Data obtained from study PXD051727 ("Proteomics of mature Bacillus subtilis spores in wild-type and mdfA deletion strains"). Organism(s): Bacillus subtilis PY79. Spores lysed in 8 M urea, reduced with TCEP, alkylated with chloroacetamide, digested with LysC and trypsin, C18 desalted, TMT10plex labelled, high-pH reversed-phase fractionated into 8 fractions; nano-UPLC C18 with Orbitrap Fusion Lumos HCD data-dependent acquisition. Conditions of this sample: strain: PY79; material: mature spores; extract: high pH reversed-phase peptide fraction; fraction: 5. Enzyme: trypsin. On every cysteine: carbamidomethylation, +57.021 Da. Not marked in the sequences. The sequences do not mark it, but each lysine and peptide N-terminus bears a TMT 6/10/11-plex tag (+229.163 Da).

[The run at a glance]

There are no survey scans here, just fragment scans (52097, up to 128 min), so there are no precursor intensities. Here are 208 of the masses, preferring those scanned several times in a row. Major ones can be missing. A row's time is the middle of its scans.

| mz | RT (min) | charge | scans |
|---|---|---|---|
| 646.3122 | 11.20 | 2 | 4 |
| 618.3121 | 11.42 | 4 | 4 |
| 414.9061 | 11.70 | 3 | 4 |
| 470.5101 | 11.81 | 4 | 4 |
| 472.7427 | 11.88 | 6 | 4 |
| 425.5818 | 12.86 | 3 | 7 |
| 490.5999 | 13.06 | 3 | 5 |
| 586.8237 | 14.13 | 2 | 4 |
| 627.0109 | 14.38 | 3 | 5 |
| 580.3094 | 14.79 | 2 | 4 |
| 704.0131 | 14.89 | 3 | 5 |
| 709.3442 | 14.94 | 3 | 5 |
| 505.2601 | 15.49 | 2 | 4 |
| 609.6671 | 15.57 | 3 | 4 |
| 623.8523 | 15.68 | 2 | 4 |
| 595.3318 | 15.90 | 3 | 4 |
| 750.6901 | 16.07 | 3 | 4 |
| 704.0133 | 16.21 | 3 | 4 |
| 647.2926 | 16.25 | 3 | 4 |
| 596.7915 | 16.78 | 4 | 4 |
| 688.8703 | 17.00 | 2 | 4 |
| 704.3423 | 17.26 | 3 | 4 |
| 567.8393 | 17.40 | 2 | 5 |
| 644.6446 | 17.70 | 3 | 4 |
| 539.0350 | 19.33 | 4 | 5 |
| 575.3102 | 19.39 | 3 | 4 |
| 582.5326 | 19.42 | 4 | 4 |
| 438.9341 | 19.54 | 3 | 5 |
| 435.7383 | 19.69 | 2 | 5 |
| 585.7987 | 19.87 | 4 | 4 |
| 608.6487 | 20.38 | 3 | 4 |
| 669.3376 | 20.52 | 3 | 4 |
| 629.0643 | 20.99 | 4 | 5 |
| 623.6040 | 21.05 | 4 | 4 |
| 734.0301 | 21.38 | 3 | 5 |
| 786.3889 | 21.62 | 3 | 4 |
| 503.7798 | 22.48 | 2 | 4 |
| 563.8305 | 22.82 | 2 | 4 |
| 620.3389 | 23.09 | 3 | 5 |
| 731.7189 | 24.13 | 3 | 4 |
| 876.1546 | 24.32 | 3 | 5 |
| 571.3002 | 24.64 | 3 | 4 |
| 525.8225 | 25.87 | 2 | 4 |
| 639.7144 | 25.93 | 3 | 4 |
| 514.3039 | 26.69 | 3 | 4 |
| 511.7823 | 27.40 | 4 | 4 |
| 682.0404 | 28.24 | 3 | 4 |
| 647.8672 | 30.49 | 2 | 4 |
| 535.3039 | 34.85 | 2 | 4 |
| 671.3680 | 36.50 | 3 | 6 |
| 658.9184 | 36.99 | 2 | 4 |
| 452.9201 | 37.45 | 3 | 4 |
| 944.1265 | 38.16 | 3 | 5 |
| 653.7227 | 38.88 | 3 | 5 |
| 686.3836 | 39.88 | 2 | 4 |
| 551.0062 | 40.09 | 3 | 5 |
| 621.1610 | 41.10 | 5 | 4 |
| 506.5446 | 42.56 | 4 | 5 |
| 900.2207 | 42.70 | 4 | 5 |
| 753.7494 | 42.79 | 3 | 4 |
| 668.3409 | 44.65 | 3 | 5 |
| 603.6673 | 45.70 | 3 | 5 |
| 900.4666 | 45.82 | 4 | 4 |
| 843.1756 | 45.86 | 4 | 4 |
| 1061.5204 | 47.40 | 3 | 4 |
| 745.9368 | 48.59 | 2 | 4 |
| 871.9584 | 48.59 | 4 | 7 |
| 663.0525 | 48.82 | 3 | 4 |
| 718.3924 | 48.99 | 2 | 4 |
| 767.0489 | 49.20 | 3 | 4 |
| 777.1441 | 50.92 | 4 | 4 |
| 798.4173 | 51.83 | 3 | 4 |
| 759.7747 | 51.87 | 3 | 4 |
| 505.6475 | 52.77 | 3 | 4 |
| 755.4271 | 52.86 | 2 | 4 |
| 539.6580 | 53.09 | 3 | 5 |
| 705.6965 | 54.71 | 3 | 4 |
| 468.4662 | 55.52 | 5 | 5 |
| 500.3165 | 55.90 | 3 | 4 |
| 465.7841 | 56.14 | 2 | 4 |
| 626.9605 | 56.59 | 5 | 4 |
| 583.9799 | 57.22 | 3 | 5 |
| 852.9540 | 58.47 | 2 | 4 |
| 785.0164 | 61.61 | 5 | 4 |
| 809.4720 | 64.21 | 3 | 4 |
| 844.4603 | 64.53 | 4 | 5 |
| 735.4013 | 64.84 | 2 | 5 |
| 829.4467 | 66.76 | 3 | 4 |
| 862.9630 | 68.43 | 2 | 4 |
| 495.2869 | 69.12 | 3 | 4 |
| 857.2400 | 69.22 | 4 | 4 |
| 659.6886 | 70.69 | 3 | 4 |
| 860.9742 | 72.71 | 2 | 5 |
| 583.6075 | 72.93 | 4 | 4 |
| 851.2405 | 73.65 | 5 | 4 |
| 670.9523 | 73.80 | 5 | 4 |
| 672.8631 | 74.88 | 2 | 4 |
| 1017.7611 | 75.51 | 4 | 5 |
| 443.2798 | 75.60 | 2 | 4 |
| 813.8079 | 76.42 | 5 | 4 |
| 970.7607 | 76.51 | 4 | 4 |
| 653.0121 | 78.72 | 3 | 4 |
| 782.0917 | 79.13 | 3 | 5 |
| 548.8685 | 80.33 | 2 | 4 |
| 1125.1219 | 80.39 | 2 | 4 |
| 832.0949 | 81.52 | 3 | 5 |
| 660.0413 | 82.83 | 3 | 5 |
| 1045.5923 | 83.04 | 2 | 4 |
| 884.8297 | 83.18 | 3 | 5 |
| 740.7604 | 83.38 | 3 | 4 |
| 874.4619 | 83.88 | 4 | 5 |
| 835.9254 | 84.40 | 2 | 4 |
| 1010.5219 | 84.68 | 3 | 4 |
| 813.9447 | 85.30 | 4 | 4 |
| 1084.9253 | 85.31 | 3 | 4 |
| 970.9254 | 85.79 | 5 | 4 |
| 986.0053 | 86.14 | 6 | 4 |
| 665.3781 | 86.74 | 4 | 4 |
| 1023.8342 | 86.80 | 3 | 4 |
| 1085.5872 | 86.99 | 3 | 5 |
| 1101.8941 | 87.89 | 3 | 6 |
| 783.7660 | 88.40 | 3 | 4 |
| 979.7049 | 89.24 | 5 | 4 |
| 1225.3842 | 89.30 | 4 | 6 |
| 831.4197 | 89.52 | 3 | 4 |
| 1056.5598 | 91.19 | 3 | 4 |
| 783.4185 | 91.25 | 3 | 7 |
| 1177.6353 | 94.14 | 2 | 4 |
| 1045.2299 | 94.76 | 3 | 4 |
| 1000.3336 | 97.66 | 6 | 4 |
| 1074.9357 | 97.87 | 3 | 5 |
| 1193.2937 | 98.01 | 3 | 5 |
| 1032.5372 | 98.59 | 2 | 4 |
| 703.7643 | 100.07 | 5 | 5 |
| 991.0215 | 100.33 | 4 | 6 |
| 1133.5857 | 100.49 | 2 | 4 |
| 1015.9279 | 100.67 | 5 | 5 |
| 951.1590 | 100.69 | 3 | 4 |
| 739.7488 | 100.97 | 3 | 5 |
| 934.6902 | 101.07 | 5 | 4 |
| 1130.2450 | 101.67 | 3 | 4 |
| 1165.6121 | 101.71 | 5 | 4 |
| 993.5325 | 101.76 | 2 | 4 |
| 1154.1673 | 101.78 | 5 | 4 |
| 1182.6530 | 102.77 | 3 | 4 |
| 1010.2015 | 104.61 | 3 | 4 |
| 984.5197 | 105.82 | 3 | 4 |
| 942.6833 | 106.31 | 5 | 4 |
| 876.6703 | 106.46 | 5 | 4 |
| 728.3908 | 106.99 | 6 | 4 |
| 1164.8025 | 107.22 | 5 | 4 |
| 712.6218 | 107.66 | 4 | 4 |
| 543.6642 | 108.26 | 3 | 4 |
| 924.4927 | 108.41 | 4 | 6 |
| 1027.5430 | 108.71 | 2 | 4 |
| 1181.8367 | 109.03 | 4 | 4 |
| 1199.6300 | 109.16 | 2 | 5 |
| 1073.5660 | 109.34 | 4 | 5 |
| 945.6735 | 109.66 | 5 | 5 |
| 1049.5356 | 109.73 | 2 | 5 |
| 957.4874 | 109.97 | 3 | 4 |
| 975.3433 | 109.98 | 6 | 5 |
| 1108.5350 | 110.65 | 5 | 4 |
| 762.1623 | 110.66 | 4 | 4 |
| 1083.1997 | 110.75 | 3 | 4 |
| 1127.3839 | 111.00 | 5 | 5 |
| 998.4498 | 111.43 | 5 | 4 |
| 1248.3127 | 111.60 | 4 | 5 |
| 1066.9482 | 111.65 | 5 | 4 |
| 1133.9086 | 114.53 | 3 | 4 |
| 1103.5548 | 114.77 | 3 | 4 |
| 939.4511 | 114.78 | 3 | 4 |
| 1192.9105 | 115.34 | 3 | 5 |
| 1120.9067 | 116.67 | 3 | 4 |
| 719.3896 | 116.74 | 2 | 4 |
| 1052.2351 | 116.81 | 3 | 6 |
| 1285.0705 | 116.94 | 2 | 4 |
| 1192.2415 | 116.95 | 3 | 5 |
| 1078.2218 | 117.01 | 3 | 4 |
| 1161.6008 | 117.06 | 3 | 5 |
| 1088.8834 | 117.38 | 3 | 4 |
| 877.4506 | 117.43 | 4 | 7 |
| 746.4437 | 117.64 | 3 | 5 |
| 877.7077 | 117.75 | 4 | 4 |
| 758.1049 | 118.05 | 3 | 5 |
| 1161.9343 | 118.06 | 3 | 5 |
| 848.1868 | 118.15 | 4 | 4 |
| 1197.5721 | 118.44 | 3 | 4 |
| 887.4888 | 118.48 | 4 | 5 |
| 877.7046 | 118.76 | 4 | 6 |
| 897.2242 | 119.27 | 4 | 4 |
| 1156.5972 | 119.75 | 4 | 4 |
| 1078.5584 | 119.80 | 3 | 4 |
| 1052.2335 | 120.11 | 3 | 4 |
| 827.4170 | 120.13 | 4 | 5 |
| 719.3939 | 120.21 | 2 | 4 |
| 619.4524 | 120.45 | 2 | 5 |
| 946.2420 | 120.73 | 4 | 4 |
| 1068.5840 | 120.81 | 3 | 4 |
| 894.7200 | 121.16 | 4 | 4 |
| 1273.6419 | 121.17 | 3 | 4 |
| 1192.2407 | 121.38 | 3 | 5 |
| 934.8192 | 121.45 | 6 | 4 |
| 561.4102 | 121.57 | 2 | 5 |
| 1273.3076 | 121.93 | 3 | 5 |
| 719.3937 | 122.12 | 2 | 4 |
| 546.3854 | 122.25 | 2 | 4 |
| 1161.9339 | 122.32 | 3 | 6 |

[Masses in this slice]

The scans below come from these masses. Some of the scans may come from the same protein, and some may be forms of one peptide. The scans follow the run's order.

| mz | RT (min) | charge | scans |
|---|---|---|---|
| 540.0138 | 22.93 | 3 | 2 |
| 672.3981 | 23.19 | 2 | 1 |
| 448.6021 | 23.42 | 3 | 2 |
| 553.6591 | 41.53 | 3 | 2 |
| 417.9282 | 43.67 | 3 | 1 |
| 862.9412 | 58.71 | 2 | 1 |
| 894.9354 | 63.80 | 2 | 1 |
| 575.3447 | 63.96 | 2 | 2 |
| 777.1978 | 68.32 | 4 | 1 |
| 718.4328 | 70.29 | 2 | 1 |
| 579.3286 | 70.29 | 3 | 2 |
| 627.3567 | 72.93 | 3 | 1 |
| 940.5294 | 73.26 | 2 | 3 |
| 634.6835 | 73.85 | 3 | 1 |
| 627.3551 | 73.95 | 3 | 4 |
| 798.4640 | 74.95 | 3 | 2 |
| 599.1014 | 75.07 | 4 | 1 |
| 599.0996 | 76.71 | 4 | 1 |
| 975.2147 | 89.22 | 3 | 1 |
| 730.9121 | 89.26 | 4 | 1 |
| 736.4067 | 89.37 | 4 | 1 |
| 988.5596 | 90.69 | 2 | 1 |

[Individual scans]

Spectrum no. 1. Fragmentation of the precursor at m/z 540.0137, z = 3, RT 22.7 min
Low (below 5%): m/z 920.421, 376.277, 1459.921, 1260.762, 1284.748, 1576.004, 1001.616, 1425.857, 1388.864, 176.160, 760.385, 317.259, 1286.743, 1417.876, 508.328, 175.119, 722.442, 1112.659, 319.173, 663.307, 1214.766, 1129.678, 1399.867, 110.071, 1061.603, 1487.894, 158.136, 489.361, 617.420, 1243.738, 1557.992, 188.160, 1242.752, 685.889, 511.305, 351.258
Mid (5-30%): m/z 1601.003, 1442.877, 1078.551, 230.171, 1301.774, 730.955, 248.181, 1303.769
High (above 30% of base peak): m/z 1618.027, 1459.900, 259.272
First choice: KREEQLK
Conf.: fairly high, 90%
Source protein: Uncharacterized acyl--CoA ligase YtcI (ytcI, C0SPB0)
Interpreted peaks: y1 +K at 376.277 | y2 +L at 489.361 | y3 +Q at 617.420 | b4 at 1001.616 | b5 +Q at 1129.678 | b6 +L at 1242.752 | b5-NH3 at 1112.659 | a6 at 1214.766 | precursor at 1618.027 | tag ion at 230.171

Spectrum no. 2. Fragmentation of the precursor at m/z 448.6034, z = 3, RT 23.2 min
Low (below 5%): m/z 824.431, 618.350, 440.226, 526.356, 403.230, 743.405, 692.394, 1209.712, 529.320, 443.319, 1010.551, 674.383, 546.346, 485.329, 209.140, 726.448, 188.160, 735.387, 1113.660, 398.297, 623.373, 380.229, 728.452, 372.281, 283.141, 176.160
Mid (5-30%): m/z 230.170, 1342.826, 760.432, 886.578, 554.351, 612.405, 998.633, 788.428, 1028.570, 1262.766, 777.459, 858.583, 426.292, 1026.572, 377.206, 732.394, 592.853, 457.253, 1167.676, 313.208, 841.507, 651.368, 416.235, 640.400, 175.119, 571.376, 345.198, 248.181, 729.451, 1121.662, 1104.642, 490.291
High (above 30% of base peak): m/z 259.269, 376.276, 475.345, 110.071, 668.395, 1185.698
First choice: M[Oxidation]LQNHVK
Conf.: fairly high, 90%
Source protein: Uncharacterized acyl--CoA ligase YtcI (ytcI, C0SPB0)
Interpreted peaks: y1 +K at 376.276 | y2 +V at 475.345 | y3 +H at 612.405 | y4 +N at 726.448 | b1 +M[Oxidation] at 377.206 | b2 +L at 490.291 | b3 +Q at 618.350 | b4 +N at 732.394 | b2-CH4SO at 426.292 | b3-CH4SO at 554.351 | b4-CH4SO at 668.395 | imm. H at 110.071 | tag ion at 230.170

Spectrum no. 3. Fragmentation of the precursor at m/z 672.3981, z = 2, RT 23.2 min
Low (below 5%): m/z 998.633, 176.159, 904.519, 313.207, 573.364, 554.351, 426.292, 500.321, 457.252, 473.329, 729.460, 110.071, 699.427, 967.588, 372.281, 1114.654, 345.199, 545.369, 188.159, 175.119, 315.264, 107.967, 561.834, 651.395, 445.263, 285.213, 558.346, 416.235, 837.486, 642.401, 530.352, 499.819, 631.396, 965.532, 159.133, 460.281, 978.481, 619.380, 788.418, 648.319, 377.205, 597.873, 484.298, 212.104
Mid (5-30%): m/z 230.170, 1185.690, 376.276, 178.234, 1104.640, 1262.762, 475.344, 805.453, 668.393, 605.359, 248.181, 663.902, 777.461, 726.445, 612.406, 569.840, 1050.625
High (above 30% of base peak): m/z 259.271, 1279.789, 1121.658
Same neutral mass as scan 2, in a different charge state and at about the same time. Recurring here: scan 2's b1, y1, y2, y3 and y4.
First choice: M[Oxidation]LQNHVK
Conf.: fairly high, 90%
Source protein: Uncharacterized acyl--CoA ligase YtcI (ytcI, C0SPB0)
Interpreted peaks: y1 +K at 376.276 | y2 +V at 475.344 | y3 +H at 612.406 | y4 +N at 726.445 | y6 +LQ at 967.588 | y6^2 at 484.298 | b1 +M[Oxidation] at 377.205 | y5-NH3 at 837.486 | b2-CH4SO at 426.292 | b3-CH4SO at 554.351 | b4-CH4SO at 668.393 | b5-CH4SO at 805.453 | b6-CH4SO at 904.519 | imm. H at 110.071 | tag ion at 230.170

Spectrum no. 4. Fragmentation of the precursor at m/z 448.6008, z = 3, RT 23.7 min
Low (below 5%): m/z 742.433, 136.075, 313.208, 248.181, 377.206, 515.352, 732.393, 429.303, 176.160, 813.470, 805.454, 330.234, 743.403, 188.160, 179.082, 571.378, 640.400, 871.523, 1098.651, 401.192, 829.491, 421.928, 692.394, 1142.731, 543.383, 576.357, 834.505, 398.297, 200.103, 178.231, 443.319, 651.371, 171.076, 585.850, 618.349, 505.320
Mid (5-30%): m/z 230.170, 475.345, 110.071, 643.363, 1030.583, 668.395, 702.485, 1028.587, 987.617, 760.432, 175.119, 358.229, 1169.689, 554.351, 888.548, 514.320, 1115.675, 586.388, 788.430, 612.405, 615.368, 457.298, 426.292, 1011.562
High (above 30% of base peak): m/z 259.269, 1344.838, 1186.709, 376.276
Same neutral mass as scan 3, in a different charge state and at about the same time. Recurring here: that scan's b1, y1, y2 and y3.
First choice: M[Oxidation]LQNHVK
Conf.: high, 99%
Source protein: Uncharacterized acyl--CoA ligase YtcI (ytcI, C0SPB0)
Interpreted peaks: y1 +K at 376.276 | y2 +V at 475.345 | y3 +H at 612.405 | b1 +M[Oxidation] at 377.206 | b3 +LQ at 618.349 | b4 +N at 732.393 | b2-CH4SO at 426.292 | b3-CH4SO at 554.351 | b4-CH4SO at 668.395 | b5-CH4SO at 805.454 | imm. H at 110.071 | tag ion at 230.170

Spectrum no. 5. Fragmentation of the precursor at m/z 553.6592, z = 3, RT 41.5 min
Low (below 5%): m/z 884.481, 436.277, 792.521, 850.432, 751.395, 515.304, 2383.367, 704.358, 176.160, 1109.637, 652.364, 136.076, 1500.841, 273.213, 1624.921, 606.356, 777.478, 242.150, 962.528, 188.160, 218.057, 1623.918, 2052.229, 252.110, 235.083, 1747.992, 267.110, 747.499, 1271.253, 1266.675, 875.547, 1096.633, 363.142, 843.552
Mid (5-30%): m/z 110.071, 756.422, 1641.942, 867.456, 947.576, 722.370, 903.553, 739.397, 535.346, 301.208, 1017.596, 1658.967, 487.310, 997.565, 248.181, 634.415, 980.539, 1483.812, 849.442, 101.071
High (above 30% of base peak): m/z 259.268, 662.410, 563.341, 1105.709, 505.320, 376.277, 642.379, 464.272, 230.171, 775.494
First choice: AYVVLQNHEK
Conf.: high, 99%
Source protein: Uncharacterized acyl--CoA ligase YtcI (ytcI, C0SPB0)
Interpreted peaks: y1 +K at 376.277 | y2 +E at 505.320 | y3 +H at 642.379 | y4 +N at 756.422 | y5 +Q at 884.481 | y6 +L at 997.565 | y7 +V at 1096.633 | b1 +A at 301.208 | b2 +Y at 464.272 | b3 +V at 563.341 | b4 +V at 662.410 | b5 +L at 775.494 | b6 +Q at 903.553 | b7 +N at 1017.596 | y2-H2O at 487.310 | y4-NH3 at 739.397 | y5-NH3 at 867.456 | y6-NH3 at 980.539 | b9-NH3 at 1266.675 | a1 at 273.213 | a2 at 436.277 | a3 at 535.346 | a4 at 634.415 | a5 at 747.499 | precursor at 1658.967 | internal-LQ at 242.150 | internal-NH at 252.110 | internal-HE at 267.110 | imm. Q at 101.071 | imm. H at 110.071 | imm. Y at 136.076 | tag ion at 230.171

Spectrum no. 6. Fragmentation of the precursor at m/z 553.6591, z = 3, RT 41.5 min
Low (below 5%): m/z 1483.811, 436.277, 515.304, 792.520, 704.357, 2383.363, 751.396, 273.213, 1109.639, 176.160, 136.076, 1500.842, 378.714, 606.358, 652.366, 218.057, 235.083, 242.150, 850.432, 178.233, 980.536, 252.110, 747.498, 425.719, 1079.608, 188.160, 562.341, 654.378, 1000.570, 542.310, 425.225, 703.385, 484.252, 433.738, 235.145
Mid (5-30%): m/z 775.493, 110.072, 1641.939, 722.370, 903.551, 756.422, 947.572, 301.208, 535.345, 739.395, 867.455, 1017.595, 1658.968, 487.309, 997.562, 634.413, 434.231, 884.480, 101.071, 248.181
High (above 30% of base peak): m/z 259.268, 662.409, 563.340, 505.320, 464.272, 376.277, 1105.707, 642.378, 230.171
Same precursor as scan 5 and at about the same time. The peaks in common include that scan's b6, b7, y1, y2, y3, y4, y5 and y6.
First choice: AYVVLQNHEK
Conf.: high, 99%
Source protein: Uncharacterized acyl--CoA ligase YtcI (ytcI, C0SPB0)
Interpreted peaks: y1 +K at 376.277 | y2 +E at 505.320 | y3 +H at 642.378 | y4 +N at 756.422 | y4^2 at 378.714 | y5 +Q at 884.480 | y6 +L at 997.562 | b1 +A at 301.208 | b2 +Y at 464.272 | b3 +V at 563.340 | b4 +V at 662.409 | b5 +L at 775.493 | b6 +Q at 903.551 | b7 +N at 1017.595 | y2-H2O at 487.309 | y4-NH3 at 739.395 | y5-NH3 at 867.455 | y5-H2O^2 at 433.738 | y5-NH3^2 at 434.231 | y6-NH3 at 980.536 | y7-NH3 at 1079.608 | b7-NH3 at 1000.570 | a1 at 273.213 | a2 at 436.277 | a3 at 535.345 | a4 at 634.413 | a5 at 747.498 | precursor at 1658.968 | internal-LQ at 242.150 | internal-NH at 252.110 | imm. Q at 101.071 | imm. H at 110.072 | imm. Y at 136.076 | tag ion at 230.171

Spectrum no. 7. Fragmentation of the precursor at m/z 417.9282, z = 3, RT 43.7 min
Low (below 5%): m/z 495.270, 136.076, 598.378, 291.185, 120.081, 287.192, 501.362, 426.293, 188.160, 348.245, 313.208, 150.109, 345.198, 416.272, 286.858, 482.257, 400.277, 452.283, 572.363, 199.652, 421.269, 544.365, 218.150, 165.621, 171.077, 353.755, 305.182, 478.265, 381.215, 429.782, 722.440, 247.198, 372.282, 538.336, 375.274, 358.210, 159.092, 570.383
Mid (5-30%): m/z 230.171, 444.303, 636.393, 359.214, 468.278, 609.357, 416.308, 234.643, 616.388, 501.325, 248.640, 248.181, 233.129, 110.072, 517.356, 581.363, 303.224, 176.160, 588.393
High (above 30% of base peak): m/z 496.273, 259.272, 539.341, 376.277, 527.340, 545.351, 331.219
First choice: TITAPYK
Conf.: high, 99%
Source protein: Uncharacterized acyl--CoA ligase YtcI (ytcI, C0SPB0)
Interpreted peaks: y1 +K at 376.277 | y2 +Y at 539.341 | y3 +P at 636.393 | b1 +T at 331.219 | b2 +I at 444.303 | b3 +T at 545.351 | b4 +A at 616.388 | y6-H2O^2 at 452.283 | b2-H2O at 426.293 | b3-H2O at 527.340 | b4-H2O at 598.378 | a1 at 303.224 | a2 at 416.308 | a3 at 517.356 | a4 at 588.393 | imm. Y at 136.076 | tag ion at 230.171

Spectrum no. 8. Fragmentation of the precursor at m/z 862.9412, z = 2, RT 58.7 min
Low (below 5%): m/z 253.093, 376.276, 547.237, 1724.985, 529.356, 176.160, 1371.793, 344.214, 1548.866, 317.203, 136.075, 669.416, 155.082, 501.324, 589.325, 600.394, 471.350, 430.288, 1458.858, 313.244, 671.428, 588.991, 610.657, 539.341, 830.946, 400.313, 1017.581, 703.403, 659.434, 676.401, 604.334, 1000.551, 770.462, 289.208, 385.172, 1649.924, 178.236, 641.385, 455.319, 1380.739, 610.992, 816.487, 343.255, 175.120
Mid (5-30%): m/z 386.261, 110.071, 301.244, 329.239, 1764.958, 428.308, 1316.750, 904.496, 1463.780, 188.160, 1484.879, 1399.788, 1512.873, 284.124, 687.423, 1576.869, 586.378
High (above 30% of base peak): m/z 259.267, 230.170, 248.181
First choice: SGMVVIPCSEM[Oxidation]LR at M+1
Conf.: low, 50%
Source protein: Uncharacterized acyl--CoA ligase YtcI (ytcI, C0SPB0), if the peptide is right
Interpreted peaks: y1 +R at 175.120 | b1 +S at 317.203 | b4 +GMV at 604.334 | b5 +V at 703.403 | b6 +I at 816.487 | a1 at 289.208 | tag ion at 230.170

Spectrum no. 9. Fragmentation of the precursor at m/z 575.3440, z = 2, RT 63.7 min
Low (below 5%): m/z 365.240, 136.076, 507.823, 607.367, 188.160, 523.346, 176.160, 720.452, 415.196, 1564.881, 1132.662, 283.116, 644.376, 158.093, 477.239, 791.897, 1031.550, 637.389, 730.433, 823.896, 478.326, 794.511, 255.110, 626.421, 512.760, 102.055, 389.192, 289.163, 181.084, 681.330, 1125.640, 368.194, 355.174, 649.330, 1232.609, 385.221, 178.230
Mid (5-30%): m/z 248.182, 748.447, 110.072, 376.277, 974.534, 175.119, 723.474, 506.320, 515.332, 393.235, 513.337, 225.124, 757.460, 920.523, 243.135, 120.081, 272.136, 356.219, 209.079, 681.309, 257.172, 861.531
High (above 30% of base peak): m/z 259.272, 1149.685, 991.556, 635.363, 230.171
First choice: YLELLNR
Conf.: high, 99%
Source protein: Uncharacterized acyl--CoA ligase YtcI (ytcI, C0SPB0)
Interpreted peaks: y1 +R at 175.119 | y2 +N at 289.163 | y4 +LL at 515.332 | y5 +E at 644.376 | y6 +L at 757.460 | b1 +Y at 393.235 | b2 +L at 506.320 | b3 +E at 635.363 | b4 +L at 748.447 | b5 +L at 861.531 | y1-NH3 at 158.093 | y2-NH3 at 272.136 | y3-NH3 at 385.221 | b4-H2O at 730.433 | a1 at 365.240 | a2 at 478.326 | a3 at 607.367 | a4 at 720.452 | precursor at 1149.685 | internal-LEL at 356.219 | imm. E at 102.055 | imm. Y at 136.076 | tag ion at 230.171

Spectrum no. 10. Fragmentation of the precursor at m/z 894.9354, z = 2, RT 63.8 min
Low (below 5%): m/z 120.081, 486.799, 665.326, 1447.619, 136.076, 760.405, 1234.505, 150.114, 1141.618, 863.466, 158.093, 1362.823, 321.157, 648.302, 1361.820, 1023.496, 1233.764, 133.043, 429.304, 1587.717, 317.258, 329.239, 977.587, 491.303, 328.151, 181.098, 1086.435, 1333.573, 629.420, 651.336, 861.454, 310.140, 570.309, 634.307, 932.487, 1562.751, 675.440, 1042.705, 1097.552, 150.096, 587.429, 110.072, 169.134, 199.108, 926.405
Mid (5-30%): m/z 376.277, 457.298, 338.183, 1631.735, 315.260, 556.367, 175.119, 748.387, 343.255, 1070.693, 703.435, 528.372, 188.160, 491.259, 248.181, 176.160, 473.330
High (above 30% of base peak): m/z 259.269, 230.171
First choice: INVFCCTPTEYR
Conf.: high, 99%
Source protein: Uncharacterized acyl--CoA ligase YtcI (ytcI, C0SPB0)
Interpreted peaks: y1 +R at 175.119 | y2 +Y at 338.183 | y5 +PTE at 665.326 | y7 +CT at 926.405 | y8 +C at 1086.435 | b1 +I at 343.255 | b2 +N at 457.298 | b3 +V at 556.367 | b4 +F at 703.435 | b5 +C at 863.466 | b6 +C at 1023.496 | y1-NH3 at 158.093 | y2-NH3 at 321.157 | y5-NH3 at 648.302 | a1 at 315.260 | a2 at 429.304 | a3 at 528.372 | a4 at 675.440 | internal-PTE-H2O at 310.140 | internal-PTE at 328.151 | imm. F at 120.081 | imm. C(cam) at 133.043 | imm. Y at 136.076 | tag ion at 230.171

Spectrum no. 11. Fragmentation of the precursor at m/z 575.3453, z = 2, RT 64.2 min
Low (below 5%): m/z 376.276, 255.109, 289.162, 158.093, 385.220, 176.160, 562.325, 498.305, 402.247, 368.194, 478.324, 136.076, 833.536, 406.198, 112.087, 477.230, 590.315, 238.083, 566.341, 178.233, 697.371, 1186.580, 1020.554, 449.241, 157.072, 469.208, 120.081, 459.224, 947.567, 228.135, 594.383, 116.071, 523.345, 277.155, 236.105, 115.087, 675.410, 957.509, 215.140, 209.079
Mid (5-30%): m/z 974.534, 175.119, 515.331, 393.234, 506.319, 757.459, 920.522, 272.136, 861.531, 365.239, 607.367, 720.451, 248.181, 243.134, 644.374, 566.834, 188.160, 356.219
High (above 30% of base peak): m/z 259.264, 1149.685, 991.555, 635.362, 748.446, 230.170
The same precursor as scan 9. Recurring here: that scan's b3, b4, b5, y1, y2, y4, y5 and y6.
First choice: YLELLNR
Conf.: high, 99%
Source protein: Uncharacterized acyl--CoA ligase YtcI (ytcI, C0SPB0)
Interpreted peaks: y1 +R at 175.119 | y2 +N at 289.162 | y3 +L at 402.247 | y4 +L at 515.331 | y5 +E at 644.374 | y6 +L at 757.459 | b1 +Y at 393.234 | b2 +L at 506.319 | b3 +E at 635.362 | b4 +L at 748.446 | b5 +L at 861.531 | y1-NH3 at 158.093 | y2-NH3 at 272.136 | y3-NH3 at 385.220 | y4-NH3 at 498.305 | a1 at 365.239 | a2 at 478.324 | a3 at 607.367 | a4 at 720.451 | a5 at 833.536 | precursor-H2O^2 at 566.341 | precursor-NH3^2 at 566.834 | precursor at 1149.685 | internal-LEL at 356.219 | imm. R-NH3 at 112.087 | imm. Y at 136.076 | tag ion at 230.170

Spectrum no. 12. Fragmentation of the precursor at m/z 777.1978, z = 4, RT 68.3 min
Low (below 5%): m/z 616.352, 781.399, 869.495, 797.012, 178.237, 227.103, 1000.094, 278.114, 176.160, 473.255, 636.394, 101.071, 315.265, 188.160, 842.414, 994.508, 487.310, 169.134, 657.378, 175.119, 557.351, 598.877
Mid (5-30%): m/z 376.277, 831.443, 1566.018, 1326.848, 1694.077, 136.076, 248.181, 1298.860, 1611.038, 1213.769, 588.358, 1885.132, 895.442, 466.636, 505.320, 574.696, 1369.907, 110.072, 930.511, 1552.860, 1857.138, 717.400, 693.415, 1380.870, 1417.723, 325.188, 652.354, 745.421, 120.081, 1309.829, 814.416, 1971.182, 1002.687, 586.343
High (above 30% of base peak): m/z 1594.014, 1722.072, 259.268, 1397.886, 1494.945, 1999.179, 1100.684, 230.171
First choice: LKREDLIAPVQYNLVNEM[Oxidation]EK
Conf.: high, 99%
Source protein: Uncharacterized acyl--CoA ligase YtcI (ytcI, C0SPB0)
Interpreted peaks: y1 +K at 376.277 | y2 +E at 505.320 | y3 +M[Oxidation] at 652.354 | y4 +E at 781.399 | y5 +N at 895.442 | y6 +V at 994.508 | b5 at 1100.684 | b6 +L at 1213.769 | b7 +I at 1326.848 | b8 +A at 1397.886 | b8^3 at 466.636 | b9 +P at 1494.945 | b10 +V at 1594.014 | b11 +Q at 1722.072 | b11^3 at 574.696 | b12 +Y at 1885.132 | b13 +N at 1999.179 | b13^2 at 1000.094 | y2-H2O at 487.310 | y3-CH4SO at 588.358 | y4-CH4SO at 717.400 | y5-CH4SO at 831.443 | y6-CH4SO at 930.511 | b6-NH3^2 at 598.877 | b7-NH3 at 1309.829 | b8-NH3 at 1380.870 | a7 at 1298.860 | a10 at 1566.018 | a11 at 1694.077 | a12 at 1857.138 | a13 at 1971.182 | internal-YN at 278.114 | internal-PVQ at 325.188 | imm. Q at 101.071 | imm. Y at 136.076 | tag ion at 230.171

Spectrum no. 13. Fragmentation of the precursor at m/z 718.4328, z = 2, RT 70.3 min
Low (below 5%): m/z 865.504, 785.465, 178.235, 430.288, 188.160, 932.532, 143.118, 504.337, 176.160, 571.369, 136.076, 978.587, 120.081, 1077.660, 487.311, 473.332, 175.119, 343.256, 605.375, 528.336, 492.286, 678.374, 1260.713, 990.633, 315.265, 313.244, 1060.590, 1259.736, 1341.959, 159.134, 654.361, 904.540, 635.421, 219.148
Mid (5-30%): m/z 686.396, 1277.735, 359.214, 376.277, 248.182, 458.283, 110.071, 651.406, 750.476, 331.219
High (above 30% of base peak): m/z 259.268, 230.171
First choice: EVIDVFQK
Conf.: high, 99%
Source protein: Uncharacterized acyl--CoA ligase YtcI (ytcI, C0SPB0)
Interpreted peaks: y1 +K at 376.277 | y2 +Q at 504.337 | y3 +F at 651.406 | y4 +V at 750.476 | y5 +D at 865.504 | y6 +I at 978.587 | y7 +V at 1077.660 | b1 +E at 359.214 | b2 +V at 458.283 | b3 +I at 571.369 | b4 +D at 686.396 | b5 +V at 785.465 | b6 +F at 932.532 | b7 +Q at 1060.590 | y2-NH3 at 487.311 | a1 at 331.219 | a2 at 430.288 | a6 at 904.540 | imm. F at 120.081 | tag ion at 230.171

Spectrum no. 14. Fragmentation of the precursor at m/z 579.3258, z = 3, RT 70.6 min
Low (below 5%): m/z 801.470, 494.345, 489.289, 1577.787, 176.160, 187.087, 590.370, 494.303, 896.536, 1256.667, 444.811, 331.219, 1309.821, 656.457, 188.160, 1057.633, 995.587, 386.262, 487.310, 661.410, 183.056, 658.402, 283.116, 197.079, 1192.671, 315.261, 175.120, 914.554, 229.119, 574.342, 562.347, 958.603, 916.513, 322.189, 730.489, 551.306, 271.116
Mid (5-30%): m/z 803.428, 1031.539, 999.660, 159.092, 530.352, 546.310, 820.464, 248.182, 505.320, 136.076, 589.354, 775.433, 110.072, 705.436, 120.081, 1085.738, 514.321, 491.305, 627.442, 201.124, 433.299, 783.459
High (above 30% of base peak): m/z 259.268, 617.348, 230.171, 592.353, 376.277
First choice: TSAGAWLDISEK
Conf.: high, 99%
Source protein: Uncharacterized acyl--CoA ligase YtcI (ytcI, C0SPB0)
Interpreted peaks: y1 +K at 376.277 | y2 +E at 505.320 | y3 +S at 592.353 | y4 +I at 705.436 | y5 +D at 820.464 | b1 +T at 331.219 | b3 +SA at 489.289 | b4 +G at 546.310 | b5 +A at 617.348 | b6 +W at 803.428 | b7 +L at 916.513 | b8 +D at 1031.539 | y2-H2O at 487.310 | y3-H2O at 574.342 | a5 at 589.354 | a6 at 775.433 | internal-IS at 201.124 | internal-LD at 229.119 | imm. W at 159.092 | tag ion at 230.171

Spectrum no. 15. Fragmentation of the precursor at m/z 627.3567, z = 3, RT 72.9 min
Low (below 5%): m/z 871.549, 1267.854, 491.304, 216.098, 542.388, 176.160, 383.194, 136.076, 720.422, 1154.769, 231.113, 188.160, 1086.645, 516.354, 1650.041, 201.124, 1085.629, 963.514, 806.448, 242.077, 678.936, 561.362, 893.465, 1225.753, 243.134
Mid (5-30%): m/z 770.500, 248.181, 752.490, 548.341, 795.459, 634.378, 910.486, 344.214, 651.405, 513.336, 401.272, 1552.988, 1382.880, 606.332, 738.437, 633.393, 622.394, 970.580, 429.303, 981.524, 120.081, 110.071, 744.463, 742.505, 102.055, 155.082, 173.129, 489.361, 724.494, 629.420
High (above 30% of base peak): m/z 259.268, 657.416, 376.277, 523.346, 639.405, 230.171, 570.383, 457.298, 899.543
First choice: NLLSIEADGSQFK
Conf.: high, 99%
Source protein: Uncharacterized acyl--CoA ligase YtcI (ytcI, C0SPB0)
Interpreted peaks: y1 +K at 376.277 | y2 +F at 523.346 | y3 +Q at 651.405 | y4 +S at 738.437 | y5 +G at 795.459 | y6 +D at 910.486 | y7 +A at 981.524 | b1 +N at 344.214 | b2 +L at 457.298 | b3 +L at 570.383 | b4 +S at 657.416 | b5 +I at 770.500 | b6 +E at 899.543 | b7 +A at 970.580 | y3-H2O at 633.393 | y3-NH3 at 634.378 | y4-H2O at 720.422 | y6-NH3 at 893.465 | y7-H2O at 963.514 | b4-H2O at 639.405 | b5-H2O at 752.490 | a2 at 429.303 | a3 at 542.388 | a4 at 629.420 | a5 at 742.505 | a6 at 871.549 | internal-LS-CO at 173.129 | internal-LS at 201.124 | internal-SQ at 216.098 | internal-IE at 243.134 | imm. E at 102.055 | imm. F at 120.081 | tag ion at 230.171

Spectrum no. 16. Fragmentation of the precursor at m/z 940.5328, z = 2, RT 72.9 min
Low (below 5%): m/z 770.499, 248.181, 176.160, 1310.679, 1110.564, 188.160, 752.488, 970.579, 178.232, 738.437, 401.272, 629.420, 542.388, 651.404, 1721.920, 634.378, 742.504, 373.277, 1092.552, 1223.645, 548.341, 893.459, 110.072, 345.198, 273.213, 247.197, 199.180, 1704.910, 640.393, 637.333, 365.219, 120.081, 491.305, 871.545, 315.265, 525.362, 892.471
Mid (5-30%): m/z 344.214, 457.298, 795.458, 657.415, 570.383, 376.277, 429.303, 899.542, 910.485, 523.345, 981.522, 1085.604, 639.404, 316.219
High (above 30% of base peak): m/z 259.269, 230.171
Same neutral mass as scan 15, at another charge and at about the same time. The peaks in common include that scan's b7, y1, y2, y3, y4, y5, y6 and y7.
First choice: NLLSIEADGSQFK
Conf.: high, 99%
Source protein: Uncharacterized acyl--CoA ligase YtcI (ytcI, C0SPB0)
Interpreted peaks: y1 +K at 376.277 | y2 +F at 523.345 | y3 +Q at 651.404 | y4 +S at 738.437 | y5 +G at 795.458 | y6 +D at 910.485 | y7 +A at 981.522 | y8 +E at 1110.564 | y9 +I at 1223.645 | y10 +S at 1310.679 | b1 +N at 344.214 | b2 +L at 457.298 | b3 +L at 570.383 | b4 +S at 657.415 | b5 +I at 770.499 | b6 +E at 899.542 | b7 +A at 970.579 | b8 +D at 1085.604 | y3-NH3 at 634.378 | y6-H2O at 892.471 | y6-NH3 at 893.459 | y8-H2O at 1092.552 | b4-H2O at 639.404 | b4-NH3 at 640.393 | b5-H2O at 752.488 | a1 at 316.219 | a2 at 429.303 | a3 at 542.388 | a4 at 629.420 | a5 at 742.504 | a6 at 871.545 | imm. F at 120.081 | tag ion at 230.171

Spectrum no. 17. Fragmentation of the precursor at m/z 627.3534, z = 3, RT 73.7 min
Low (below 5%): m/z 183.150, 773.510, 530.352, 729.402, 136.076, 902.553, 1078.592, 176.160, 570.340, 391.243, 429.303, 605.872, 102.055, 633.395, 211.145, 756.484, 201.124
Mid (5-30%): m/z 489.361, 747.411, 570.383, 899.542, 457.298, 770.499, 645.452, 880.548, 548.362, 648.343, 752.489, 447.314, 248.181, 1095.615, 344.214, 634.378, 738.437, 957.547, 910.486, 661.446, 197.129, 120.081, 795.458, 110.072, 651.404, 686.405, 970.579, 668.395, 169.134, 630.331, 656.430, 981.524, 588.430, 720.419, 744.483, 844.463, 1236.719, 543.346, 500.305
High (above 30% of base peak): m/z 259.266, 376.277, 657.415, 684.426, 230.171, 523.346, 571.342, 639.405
Same precursor as scan 15. Shared peaks include scan 15's b7, y1, y2, y3, y4, y5, y6 and y7.
First choice: NLLSIEADGSQFK
Conf.: high, 99%
Source protein: Uncharacterized acyl--CoA ligase YtcI (ytcI, C0SPB0)
Interpreted peaks: y1 +K at 376.277 | y2 +F at 523.346 | y3 +Q at 651.404 | y4 +S at 738.437 | y5 +G at 795.458 | y6 +D at 910.486 | y7 +A at 981.524 | b1 +N at 344.214 | b2 +L at 457.298 | b3 +L at 570.383 | b4 +S at 657.415 | b5 +I at 770.499 | b6 +E at 899.542 | b7 +A at 970.579 | y3-H2O at 633.395 | y3-NH3 at 634.378 | y4-H2O at 720.419 | b4-H2O at 639.405 | b5-H2O at 752.489 | a2 at 429.303 | imm. E at 102.055 | imm. F at 120.081 | tag ion at 230.171

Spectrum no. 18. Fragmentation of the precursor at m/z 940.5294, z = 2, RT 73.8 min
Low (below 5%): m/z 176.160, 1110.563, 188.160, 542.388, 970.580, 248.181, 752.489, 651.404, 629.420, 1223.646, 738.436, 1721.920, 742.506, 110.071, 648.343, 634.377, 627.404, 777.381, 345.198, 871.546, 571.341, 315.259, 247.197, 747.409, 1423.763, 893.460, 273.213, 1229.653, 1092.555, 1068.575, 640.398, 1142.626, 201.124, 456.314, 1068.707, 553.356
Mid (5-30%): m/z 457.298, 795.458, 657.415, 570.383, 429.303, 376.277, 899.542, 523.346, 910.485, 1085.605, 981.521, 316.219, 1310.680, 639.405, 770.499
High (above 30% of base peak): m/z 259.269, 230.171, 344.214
The same neutral mass as scan 15, in a different charge state. Recurring here: that scan's b7, y1, y2, y3, y4, y5, y6 and y7.
First choice: NLLSIEADGSQFK
Conf.: high, 99%
Source protein: Uncharacterized acyl--CoA ligase YtcI (ytcI, C0SPB0)
Interpreted peaks: y1 +K at 376.277 | y2 +F at 523.346 | y3 +Q at 651.404 | y4 +S at 738.436 | y5 +G at 795.458 | y6 +D at 910.485 | y7 +A at 981.521 | y8 +E at 1110.563 | y9 +I at 1223.646 | y10 +S at 1310.680 | y11 +L at 1423.763 | b1 +N at 344.214 | b2 +L at 457.298 | b3 +L at 570.383 | b4 +S at 657.415 | b5 +I at 770.499 | b6 +E at 899.542 | b7 +A at 970.580 | b8 +D at 1085.605 | b9 +G at 1142.626 | b10 +S at 1229.653 | y3-NH3 at 634.377 | y6-NH3 at 893.460 | y8-H2O at 1092.555 | b3-NH3 at 553.356 | b4-H2O at 639.405 | b5-H2O at 752.489 | b8-NH3 at 1068.575 | a1 at 316.219 | a2 at 429.303 | a3 at 542.388 | a4 at 629.420 | a5 at 742.506 | a6 at 871.546 | internal-LS at 201.124 | tag ion at 230.171

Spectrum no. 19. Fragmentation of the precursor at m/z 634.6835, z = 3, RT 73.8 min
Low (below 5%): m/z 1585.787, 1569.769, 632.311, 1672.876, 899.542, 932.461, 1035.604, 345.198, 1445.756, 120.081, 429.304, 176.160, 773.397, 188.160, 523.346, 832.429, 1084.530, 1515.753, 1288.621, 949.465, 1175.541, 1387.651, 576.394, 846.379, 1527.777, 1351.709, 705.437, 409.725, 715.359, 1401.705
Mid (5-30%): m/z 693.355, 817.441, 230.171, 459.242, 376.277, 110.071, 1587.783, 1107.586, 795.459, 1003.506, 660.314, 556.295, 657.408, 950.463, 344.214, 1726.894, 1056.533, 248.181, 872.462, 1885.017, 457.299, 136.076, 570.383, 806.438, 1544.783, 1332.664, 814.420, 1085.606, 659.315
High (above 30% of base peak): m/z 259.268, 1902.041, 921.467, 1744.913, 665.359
First choice: NLLSIEADGSQFK with a sodium ion in place of a proton (+21.982 Da) (unlocalised)
Conf.: low, 40%
Source protein: Uncharacterized acyl--CoA ligase YtcI (ytcI, C0SPB0), if the peptide is right
Interpreted peaks: y1 +K at 376.277 | y2 +F at 523.346 | y5 +GSQ at 795.459 | y6 +D[Cation:Na] at 932.461 | y7 +A at 1003.506 | y10 +SIE at 1332.664 | y11 +L at 1445.756 | b1 +N at 344.214 | b2 +L at 457.299 | b3 +L at 570.383 | b6 +SIE at 899.542 | b8 +AD[Cation:Na] at 1107.586 | a2 at 429.304 | precursor at 1902.041 | imm. F at 120.081 | tag ion at 230.171

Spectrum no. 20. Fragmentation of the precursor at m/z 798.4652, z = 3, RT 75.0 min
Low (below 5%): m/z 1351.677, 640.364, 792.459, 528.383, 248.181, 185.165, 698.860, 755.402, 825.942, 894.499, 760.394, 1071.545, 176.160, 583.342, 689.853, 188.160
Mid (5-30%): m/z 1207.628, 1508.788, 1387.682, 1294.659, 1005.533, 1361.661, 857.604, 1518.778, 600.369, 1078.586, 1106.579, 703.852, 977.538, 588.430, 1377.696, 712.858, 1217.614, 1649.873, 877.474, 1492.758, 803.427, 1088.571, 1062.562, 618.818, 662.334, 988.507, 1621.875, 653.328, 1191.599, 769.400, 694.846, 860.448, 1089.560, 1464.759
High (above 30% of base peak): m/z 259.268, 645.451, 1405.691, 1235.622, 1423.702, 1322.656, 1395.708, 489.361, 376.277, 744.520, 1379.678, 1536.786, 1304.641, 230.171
First choice: VRDGYGQTESTLLVGVLK
Conf.: high, 98%
Source protein: Uncharacterized acyl--CoA ligase YtcI (ytcI, C0SPB0)
Interpreted peaks: y1 +K at 376.277 | y2 +L at 489.361 | y3 +V at 588.430 | y4 +G at 645.451 | y5 +V at 744.520 | y6 +L at 857.604 | b3 +VRD at 600.369 | b6 +GYG at 877.474 | b7 +Q at 1005.533 | b8 +T at 1106.579 | b9 +E at 1235.622 | b10 +S at 1322.656 | b11 +T at 1423.702 | b12 +L at 1536.786 | b13 +L at 1649.873 | b3-NH3 at 583.342 | b4-NH3 at 640.364 | b5-NH3 at 803.427 | b6-NH3 at 860.448 | b7-NH3 at 988.507 | b8-H2O at 1088.571 | b8-NH3 at 1089.560 | b9-H2O at 1217.614 | b10-H2O at 1304.641 | b11-H2O at 1405.691 | b12-H2O at 1518.778 | a7 at 977.538 | a8 at 1078.586 | a9 at 1207.628 | a10 at 1294.659 | a11 at 1395.708 | a12 at 1508.788 | a13 at 1621.875 | precursor-H2O^3 at 792.459 | tag ion at 230.171

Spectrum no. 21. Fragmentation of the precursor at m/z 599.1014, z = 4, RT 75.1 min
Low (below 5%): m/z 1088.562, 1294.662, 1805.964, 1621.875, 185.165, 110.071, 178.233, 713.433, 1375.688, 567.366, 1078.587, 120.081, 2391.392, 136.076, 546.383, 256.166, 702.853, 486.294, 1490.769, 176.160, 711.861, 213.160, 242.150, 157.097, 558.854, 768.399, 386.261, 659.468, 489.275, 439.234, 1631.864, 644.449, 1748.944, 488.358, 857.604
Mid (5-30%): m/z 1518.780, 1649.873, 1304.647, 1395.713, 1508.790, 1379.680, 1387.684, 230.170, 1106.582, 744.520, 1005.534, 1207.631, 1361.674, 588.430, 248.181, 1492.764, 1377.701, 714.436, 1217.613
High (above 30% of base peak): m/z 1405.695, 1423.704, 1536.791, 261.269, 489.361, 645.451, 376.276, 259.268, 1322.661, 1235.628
The same neutral mass as scan 20, in a different charge state and at about the same time. Shared peaks include that scan's b12, b13, y1, y2, y3, y4, y5 and y6.
First choice: VRDGYGQTESTLLVGVLK
Conf.: high, 99%
Source protein: Uncharacterized acyl--CoA ligase YtcI (ytcI, C0SPB0)
Interpreted peaks: y1 +K at 376.276 | y2 +L at 489.361 | y3 +V at 588.430 | y4 +G at 645.451 | y5 +V at 744.520 | y6 +L at 857.604 | b7 at 1005.534 | b8 +T at 1106.582 | b9 +E at 1235.628 | b10 +S at 1322.661 | b11 +T at 1423.704 | b12 +L at 1536.791 | b13 +L at 1649.873 | b14 +V at 1748.944 | b15 +G at 1805.964 | b8-H2O at 1088.562 | b9-H2O at 1217.613 | b10-H2O at 1304.647 | b11-H2O at 1405.695 | b12-H2O at 1518.780 | b13-H2O at 1631.864 | a8 at 1078.587 | a9 at 1207.631 | a10 at 1294.662 | a11 at 1395.713 | a12 at 1508.790 | a13 at 1621.875 | internal-VG at 157.097 | internal-LV-CO at 185.165 | internal-LV at 213.160 | internal-VGV at 256.166 | imm. Y at 136.076 | tag ion at 230.170

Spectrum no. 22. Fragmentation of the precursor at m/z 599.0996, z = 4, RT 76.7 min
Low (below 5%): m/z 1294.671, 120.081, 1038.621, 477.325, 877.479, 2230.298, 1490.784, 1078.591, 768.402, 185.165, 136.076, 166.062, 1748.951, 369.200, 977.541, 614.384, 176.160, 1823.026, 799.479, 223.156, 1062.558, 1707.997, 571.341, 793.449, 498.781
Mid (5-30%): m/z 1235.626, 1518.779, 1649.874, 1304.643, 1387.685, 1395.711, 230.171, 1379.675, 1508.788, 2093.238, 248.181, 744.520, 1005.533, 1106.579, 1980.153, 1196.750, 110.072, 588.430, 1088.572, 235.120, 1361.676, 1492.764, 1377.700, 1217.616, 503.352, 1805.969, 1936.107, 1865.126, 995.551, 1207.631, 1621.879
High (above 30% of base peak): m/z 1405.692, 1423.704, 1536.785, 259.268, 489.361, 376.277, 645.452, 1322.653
The same neutral mass as scan 20, in a different charge state, but 2 min later. Recurring here: scan 20's b11, b12, b13, y1, y2, y3, y4 and y5.
First choice: VRDGYGQTESTLLVGVLK
Conf.: high, 99%
Source protein: Uncharacterized acyl--CoA ligase YtcI (ytcI, C0SPB0)
Interpreted peaks: y1 +K at 376.277 | y2 +L at 489.361 | y3 +V at 588.430 | y4 +G at 645.452 | y5 +V at 744.520 | b6 at 877.479 | b7 +Q at 1005.533 | b8 +T at 1106.579 | b9 +E at 1235.626 | b10 +S at 1322.653 | b11 +T at 1423.704 | b12 +L at 1536.785 | b13 +L at 1649.874 | b14 +V at 1748.951 | b15 +G at 1805.969 | b8-H2O at 1088.572 | b9-H2O at 1217.616 | b10-H2O at 1304.643 | b11-H2O at 1405.692 | b12-H2O at 1518.779 | a7 at 977.541 | a8 at 1078.591 | a9 at 1207.631 | a10 at 1294.671 | a11 at 1395.711 | a12 at 1508.788 | a13 at 1621.879 | imm. Y at 136.076 | tag ion at 230.171

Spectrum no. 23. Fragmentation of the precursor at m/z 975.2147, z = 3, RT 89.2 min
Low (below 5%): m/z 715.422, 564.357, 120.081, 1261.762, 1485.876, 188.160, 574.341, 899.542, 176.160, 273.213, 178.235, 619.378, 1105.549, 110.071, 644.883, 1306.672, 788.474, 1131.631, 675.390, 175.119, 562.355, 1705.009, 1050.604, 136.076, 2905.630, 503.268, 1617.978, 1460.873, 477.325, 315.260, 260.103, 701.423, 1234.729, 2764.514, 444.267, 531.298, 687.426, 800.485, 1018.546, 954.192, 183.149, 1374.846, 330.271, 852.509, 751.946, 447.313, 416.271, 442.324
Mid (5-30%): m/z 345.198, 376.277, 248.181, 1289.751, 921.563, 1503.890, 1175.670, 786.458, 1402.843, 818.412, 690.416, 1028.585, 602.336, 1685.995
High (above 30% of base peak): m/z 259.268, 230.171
First choice: DVSTADKLITLSIGENDAGWK at M+3
Conf.: high, 98%
Source protein: Uncharacterized acyl--CoA ligase YtcI (ytcI, C0SPB0)
Interpreted peaks: y1 +K at 376.277 | y2 +W at 562.355 | y3 +G at 619.378 | y4 +A at 690.416 | y8 at 1105.549 | b1 +D at 345.198 | b2 +V at 444.267 | b3 +S at 531.298 | b6 +TAD at 818.412 | b7 +K at 1175.670 | b8^2 +L at 644.883 | b9^2 +I at 701.423 | b10^2 +T at 751.946 | b13-H2O^2 at 899.542 | a2 at 416.271 | tag ion at 230.171

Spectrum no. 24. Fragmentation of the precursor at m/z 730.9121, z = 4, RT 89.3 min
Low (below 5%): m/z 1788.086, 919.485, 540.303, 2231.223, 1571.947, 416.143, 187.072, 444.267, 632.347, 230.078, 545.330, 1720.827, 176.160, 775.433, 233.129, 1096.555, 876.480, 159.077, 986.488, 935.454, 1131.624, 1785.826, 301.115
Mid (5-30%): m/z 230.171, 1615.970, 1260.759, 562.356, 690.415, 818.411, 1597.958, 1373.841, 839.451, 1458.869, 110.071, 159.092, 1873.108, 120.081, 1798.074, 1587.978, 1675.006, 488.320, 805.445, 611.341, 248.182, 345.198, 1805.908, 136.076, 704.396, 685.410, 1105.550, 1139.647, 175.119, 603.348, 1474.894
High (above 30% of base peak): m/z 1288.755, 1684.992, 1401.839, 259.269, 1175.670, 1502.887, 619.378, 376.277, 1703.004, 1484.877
First choice: DVSTADKLITLSIGENDAGWK
Conf.: high, 99%
Source protein: Uncharacterized acyl--CoA ligase YtcI (ytcI, C0SPB0)
Interpreted peaks: y1 +K at 376.277 | y2 +W at 562.356 | y3 +G at 619.378 | y4 +A at 690.415 | y5 +D at 805.445 | y6 +N at 919.485 | y8 +GE at 1105.550 | b1 +D at 345.198 | b2 +V at 444.267 | b4 +ST at 632.347 | b6 +AD at 818.411 | b7 +K at 1175.670 | b8 +L at 1288.755 | b9 +I at 1401.839 | b10 +T at 1502.887 | b11 +L at 1615.970 | b12 +S at 1703.004 | b14 +IG at 1873.108 | b17 +END at 2231.223 | y2-NH3 at 545.330 | b10-H2O at 1484.877 | b11-H2O at 1597.958 | b12-H2O at 1684.992 | b13-H2O at 1798.074 | a8 at 1260.759 | a9 at 1373.841 | a10 at 1474.894 | a11 at 1587.978 | a12 at 1675.006 | internal-AD-CO at 159.077 | internal-AD at 187.072 | internal-ND at 230.078 | internal-GEN at 301.115 | internal-GEND at 416.143 | imm. W at 159.092 | tag ion at 230.171

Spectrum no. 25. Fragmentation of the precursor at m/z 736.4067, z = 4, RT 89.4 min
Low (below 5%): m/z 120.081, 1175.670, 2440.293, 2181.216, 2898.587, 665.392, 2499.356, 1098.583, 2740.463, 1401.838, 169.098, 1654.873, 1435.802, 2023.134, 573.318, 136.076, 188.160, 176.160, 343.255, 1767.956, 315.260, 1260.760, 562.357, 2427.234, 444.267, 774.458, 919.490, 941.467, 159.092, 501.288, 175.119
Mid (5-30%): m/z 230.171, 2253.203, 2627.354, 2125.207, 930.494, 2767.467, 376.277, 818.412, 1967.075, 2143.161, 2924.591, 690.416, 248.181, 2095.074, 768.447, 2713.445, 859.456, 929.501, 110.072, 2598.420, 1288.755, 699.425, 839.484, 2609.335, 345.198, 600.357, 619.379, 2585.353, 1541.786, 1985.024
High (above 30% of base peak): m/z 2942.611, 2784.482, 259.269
Against scan 24, this peptide measures about 21.98 Da heavier. Recurring here: that scan's b7, b8, b9, y1, y2, y3, y4 and y6. Shifted by that mass: that scan's b17 to 2253.203.
First choice: DVSTADKLITLSIGENDAGWK + a sodium ion in place of a proton (+21.982 Da) (site open)
Conf.: fairly high, 90%
Source protein: Uncharacterized acyl--CoA ligase YtcI (ytcI, C0SPB0)
Interpreted peaks: y1 +K at 376.277 | y2 +W at 562.357 | y3 +G at 619.379 | y4 +A at 690.416 | y6 +ND at 919.490 | y12 at 1541.786 | y13 +I at 1654.873 | y14 +L at 1767.956 | y15 +K at 2125.207 | y19 at 2499.356 | y20 +V at 2598.420 | b1 +D at 345.198 | b2 +V at 444.267 | b6 at 818.412 | b7 +K at 1175.670 | b8 +L at 1288.755 | b9 +I at 1401.838 | b17 at 2253.203 | a8 at 1260.760 | precursor at 2942.611 | imm. W at 159.092 | tag ion at 230.171

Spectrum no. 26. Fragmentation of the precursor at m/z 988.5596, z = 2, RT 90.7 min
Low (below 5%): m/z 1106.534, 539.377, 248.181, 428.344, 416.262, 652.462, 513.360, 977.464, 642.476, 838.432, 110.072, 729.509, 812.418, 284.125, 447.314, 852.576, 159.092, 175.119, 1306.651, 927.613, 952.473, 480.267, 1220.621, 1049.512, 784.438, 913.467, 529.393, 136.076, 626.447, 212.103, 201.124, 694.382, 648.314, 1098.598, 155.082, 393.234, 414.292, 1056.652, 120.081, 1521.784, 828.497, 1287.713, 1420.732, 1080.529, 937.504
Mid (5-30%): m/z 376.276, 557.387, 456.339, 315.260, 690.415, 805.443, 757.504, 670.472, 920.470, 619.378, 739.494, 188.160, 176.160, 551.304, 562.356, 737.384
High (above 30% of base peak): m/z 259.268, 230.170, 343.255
Against scan 24, the neutral mass is about 944.51 Da lighter. The peaks in common include that scan's y1, y2, y3, y4 and y5.
First choice: LITLSIGEN[Deamidated]DAGWK
Conf.: high, 99%
Source protein: Uncharacterized acyl--CoA ligase YtcI (ytcI, C0SPB0)
Interpreted peaks: y1 +K at 376.276 | y2 +W at 562.356 | y3 +G at 619.378 | y4 +A at 690.415 | y5 +D at 805.443 | y6 +N[Deamidated] at 920.470 | y7 +E at 1049.512 | y8 +G at 1106.534 | y10 +SI at 1306.651 | b1 +L at 343.255 | b2 +I at 456.339 | b3 +T at 557.387 | b4 +L at 670.472 | b5 +S at 757.504 | b7 +IG at 927.613 | b8 +E at 1056.652 | b3-H2O at 539.377 | b4-H2O at 652.462 | b5-H2O at 739.494 | b6-H2O at 852.576 | a1 at 315.260 | a2 at 428.344 | a3 at 529.393 | a4 at 642.476 | a5 at 729.509 | internal-LS at 201.124 | imm. W at 159.092 | tag ion at 230.170

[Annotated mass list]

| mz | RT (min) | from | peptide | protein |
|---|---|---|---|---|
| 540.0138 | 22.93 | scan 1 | KREEQLK | ytcI |
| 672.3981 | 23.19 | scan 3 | M[Oxidation]LQNHVK | ytcI |
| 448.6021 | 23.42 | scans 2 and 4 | M[Oxidation]LQNHVK | ytcI |
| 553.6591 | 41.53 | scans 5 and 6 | AYVVLQNHEK | ytcI |
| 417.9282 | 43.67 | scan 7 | TITAPYK | ytcI |
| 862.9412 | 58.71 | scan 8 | SGMVVIPCSEM[Oxidation]LR at M+1 (only a guess) | ytcI, if the peptide is right |
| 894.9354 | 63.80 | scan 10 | INVFCCTPTEYR | ytcI |
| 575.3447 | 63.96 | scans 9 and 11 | YLELLNR | ytcI |
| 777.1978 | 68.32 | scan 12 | LKREDLIAPVQYNLVNEM[Oxidation]EK | ytcI |
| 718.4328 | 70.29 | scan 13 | EVIDVFQK | ytcI |
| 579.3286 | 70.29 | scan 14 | TSAGAWLDISEK | ytcI |
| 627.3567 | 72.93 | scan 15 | NLLSIEADGSQFK | ytcI |
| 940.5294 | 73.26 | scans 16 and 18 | NLLSIEADGSQFK | ytcI |
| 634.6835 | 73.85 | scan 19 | NLLSIEADGSQFK with a sodium ion in place of a proton (+21.982 Da); the site is not settled (only a guess) | ytcI, if the peptide is right |
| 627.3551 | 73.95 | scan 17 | NLLSIEADGSQFK | ytcI |
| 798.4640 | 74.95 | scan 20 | VRDGYGQTESTLLVGVLK | ytcI |
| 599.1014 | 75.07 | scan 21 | VRDGYGQTESTLLVGVLK | ytcI |
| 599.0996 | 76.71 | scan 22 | VRDGYGQTESTLLVGVLK | ytcI |
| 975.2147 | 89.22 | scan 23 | DVSTADKLITLSIGENDAGWK at M+3 | ytcI |
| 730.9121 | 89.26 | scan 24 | DVSTADKLITLSIGENDAGWK | ytcI |
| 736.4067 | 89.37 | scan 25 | DVSTADKLITLSIGENDAGWK with a sodium ion in place of a proton (+21.982 Da); the site is not settled | ytcI |
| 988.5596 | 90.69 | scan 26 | LITLSIGEN[Deamidated]DAGWK | ytcI |

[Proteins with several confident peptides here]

- Scans 1, 2, 3, 4, 5, 6, 7, 9, 10, 11, 12, 13, 14, 15, 16, 17, 18, 20, 21, 22, 23, 24, 25 and 26: 13 peptides of Uncharacterized acyl--CoA ligase YtcI (ytcI, C0SPB0). These scans cover residues 2-21, 130-163, 201-212, 253-259, 262-273, 302-309, 315-332, 462-471, 479-492 and 518-524 of its 529 residues. Scans 8 and 19 may belong here too.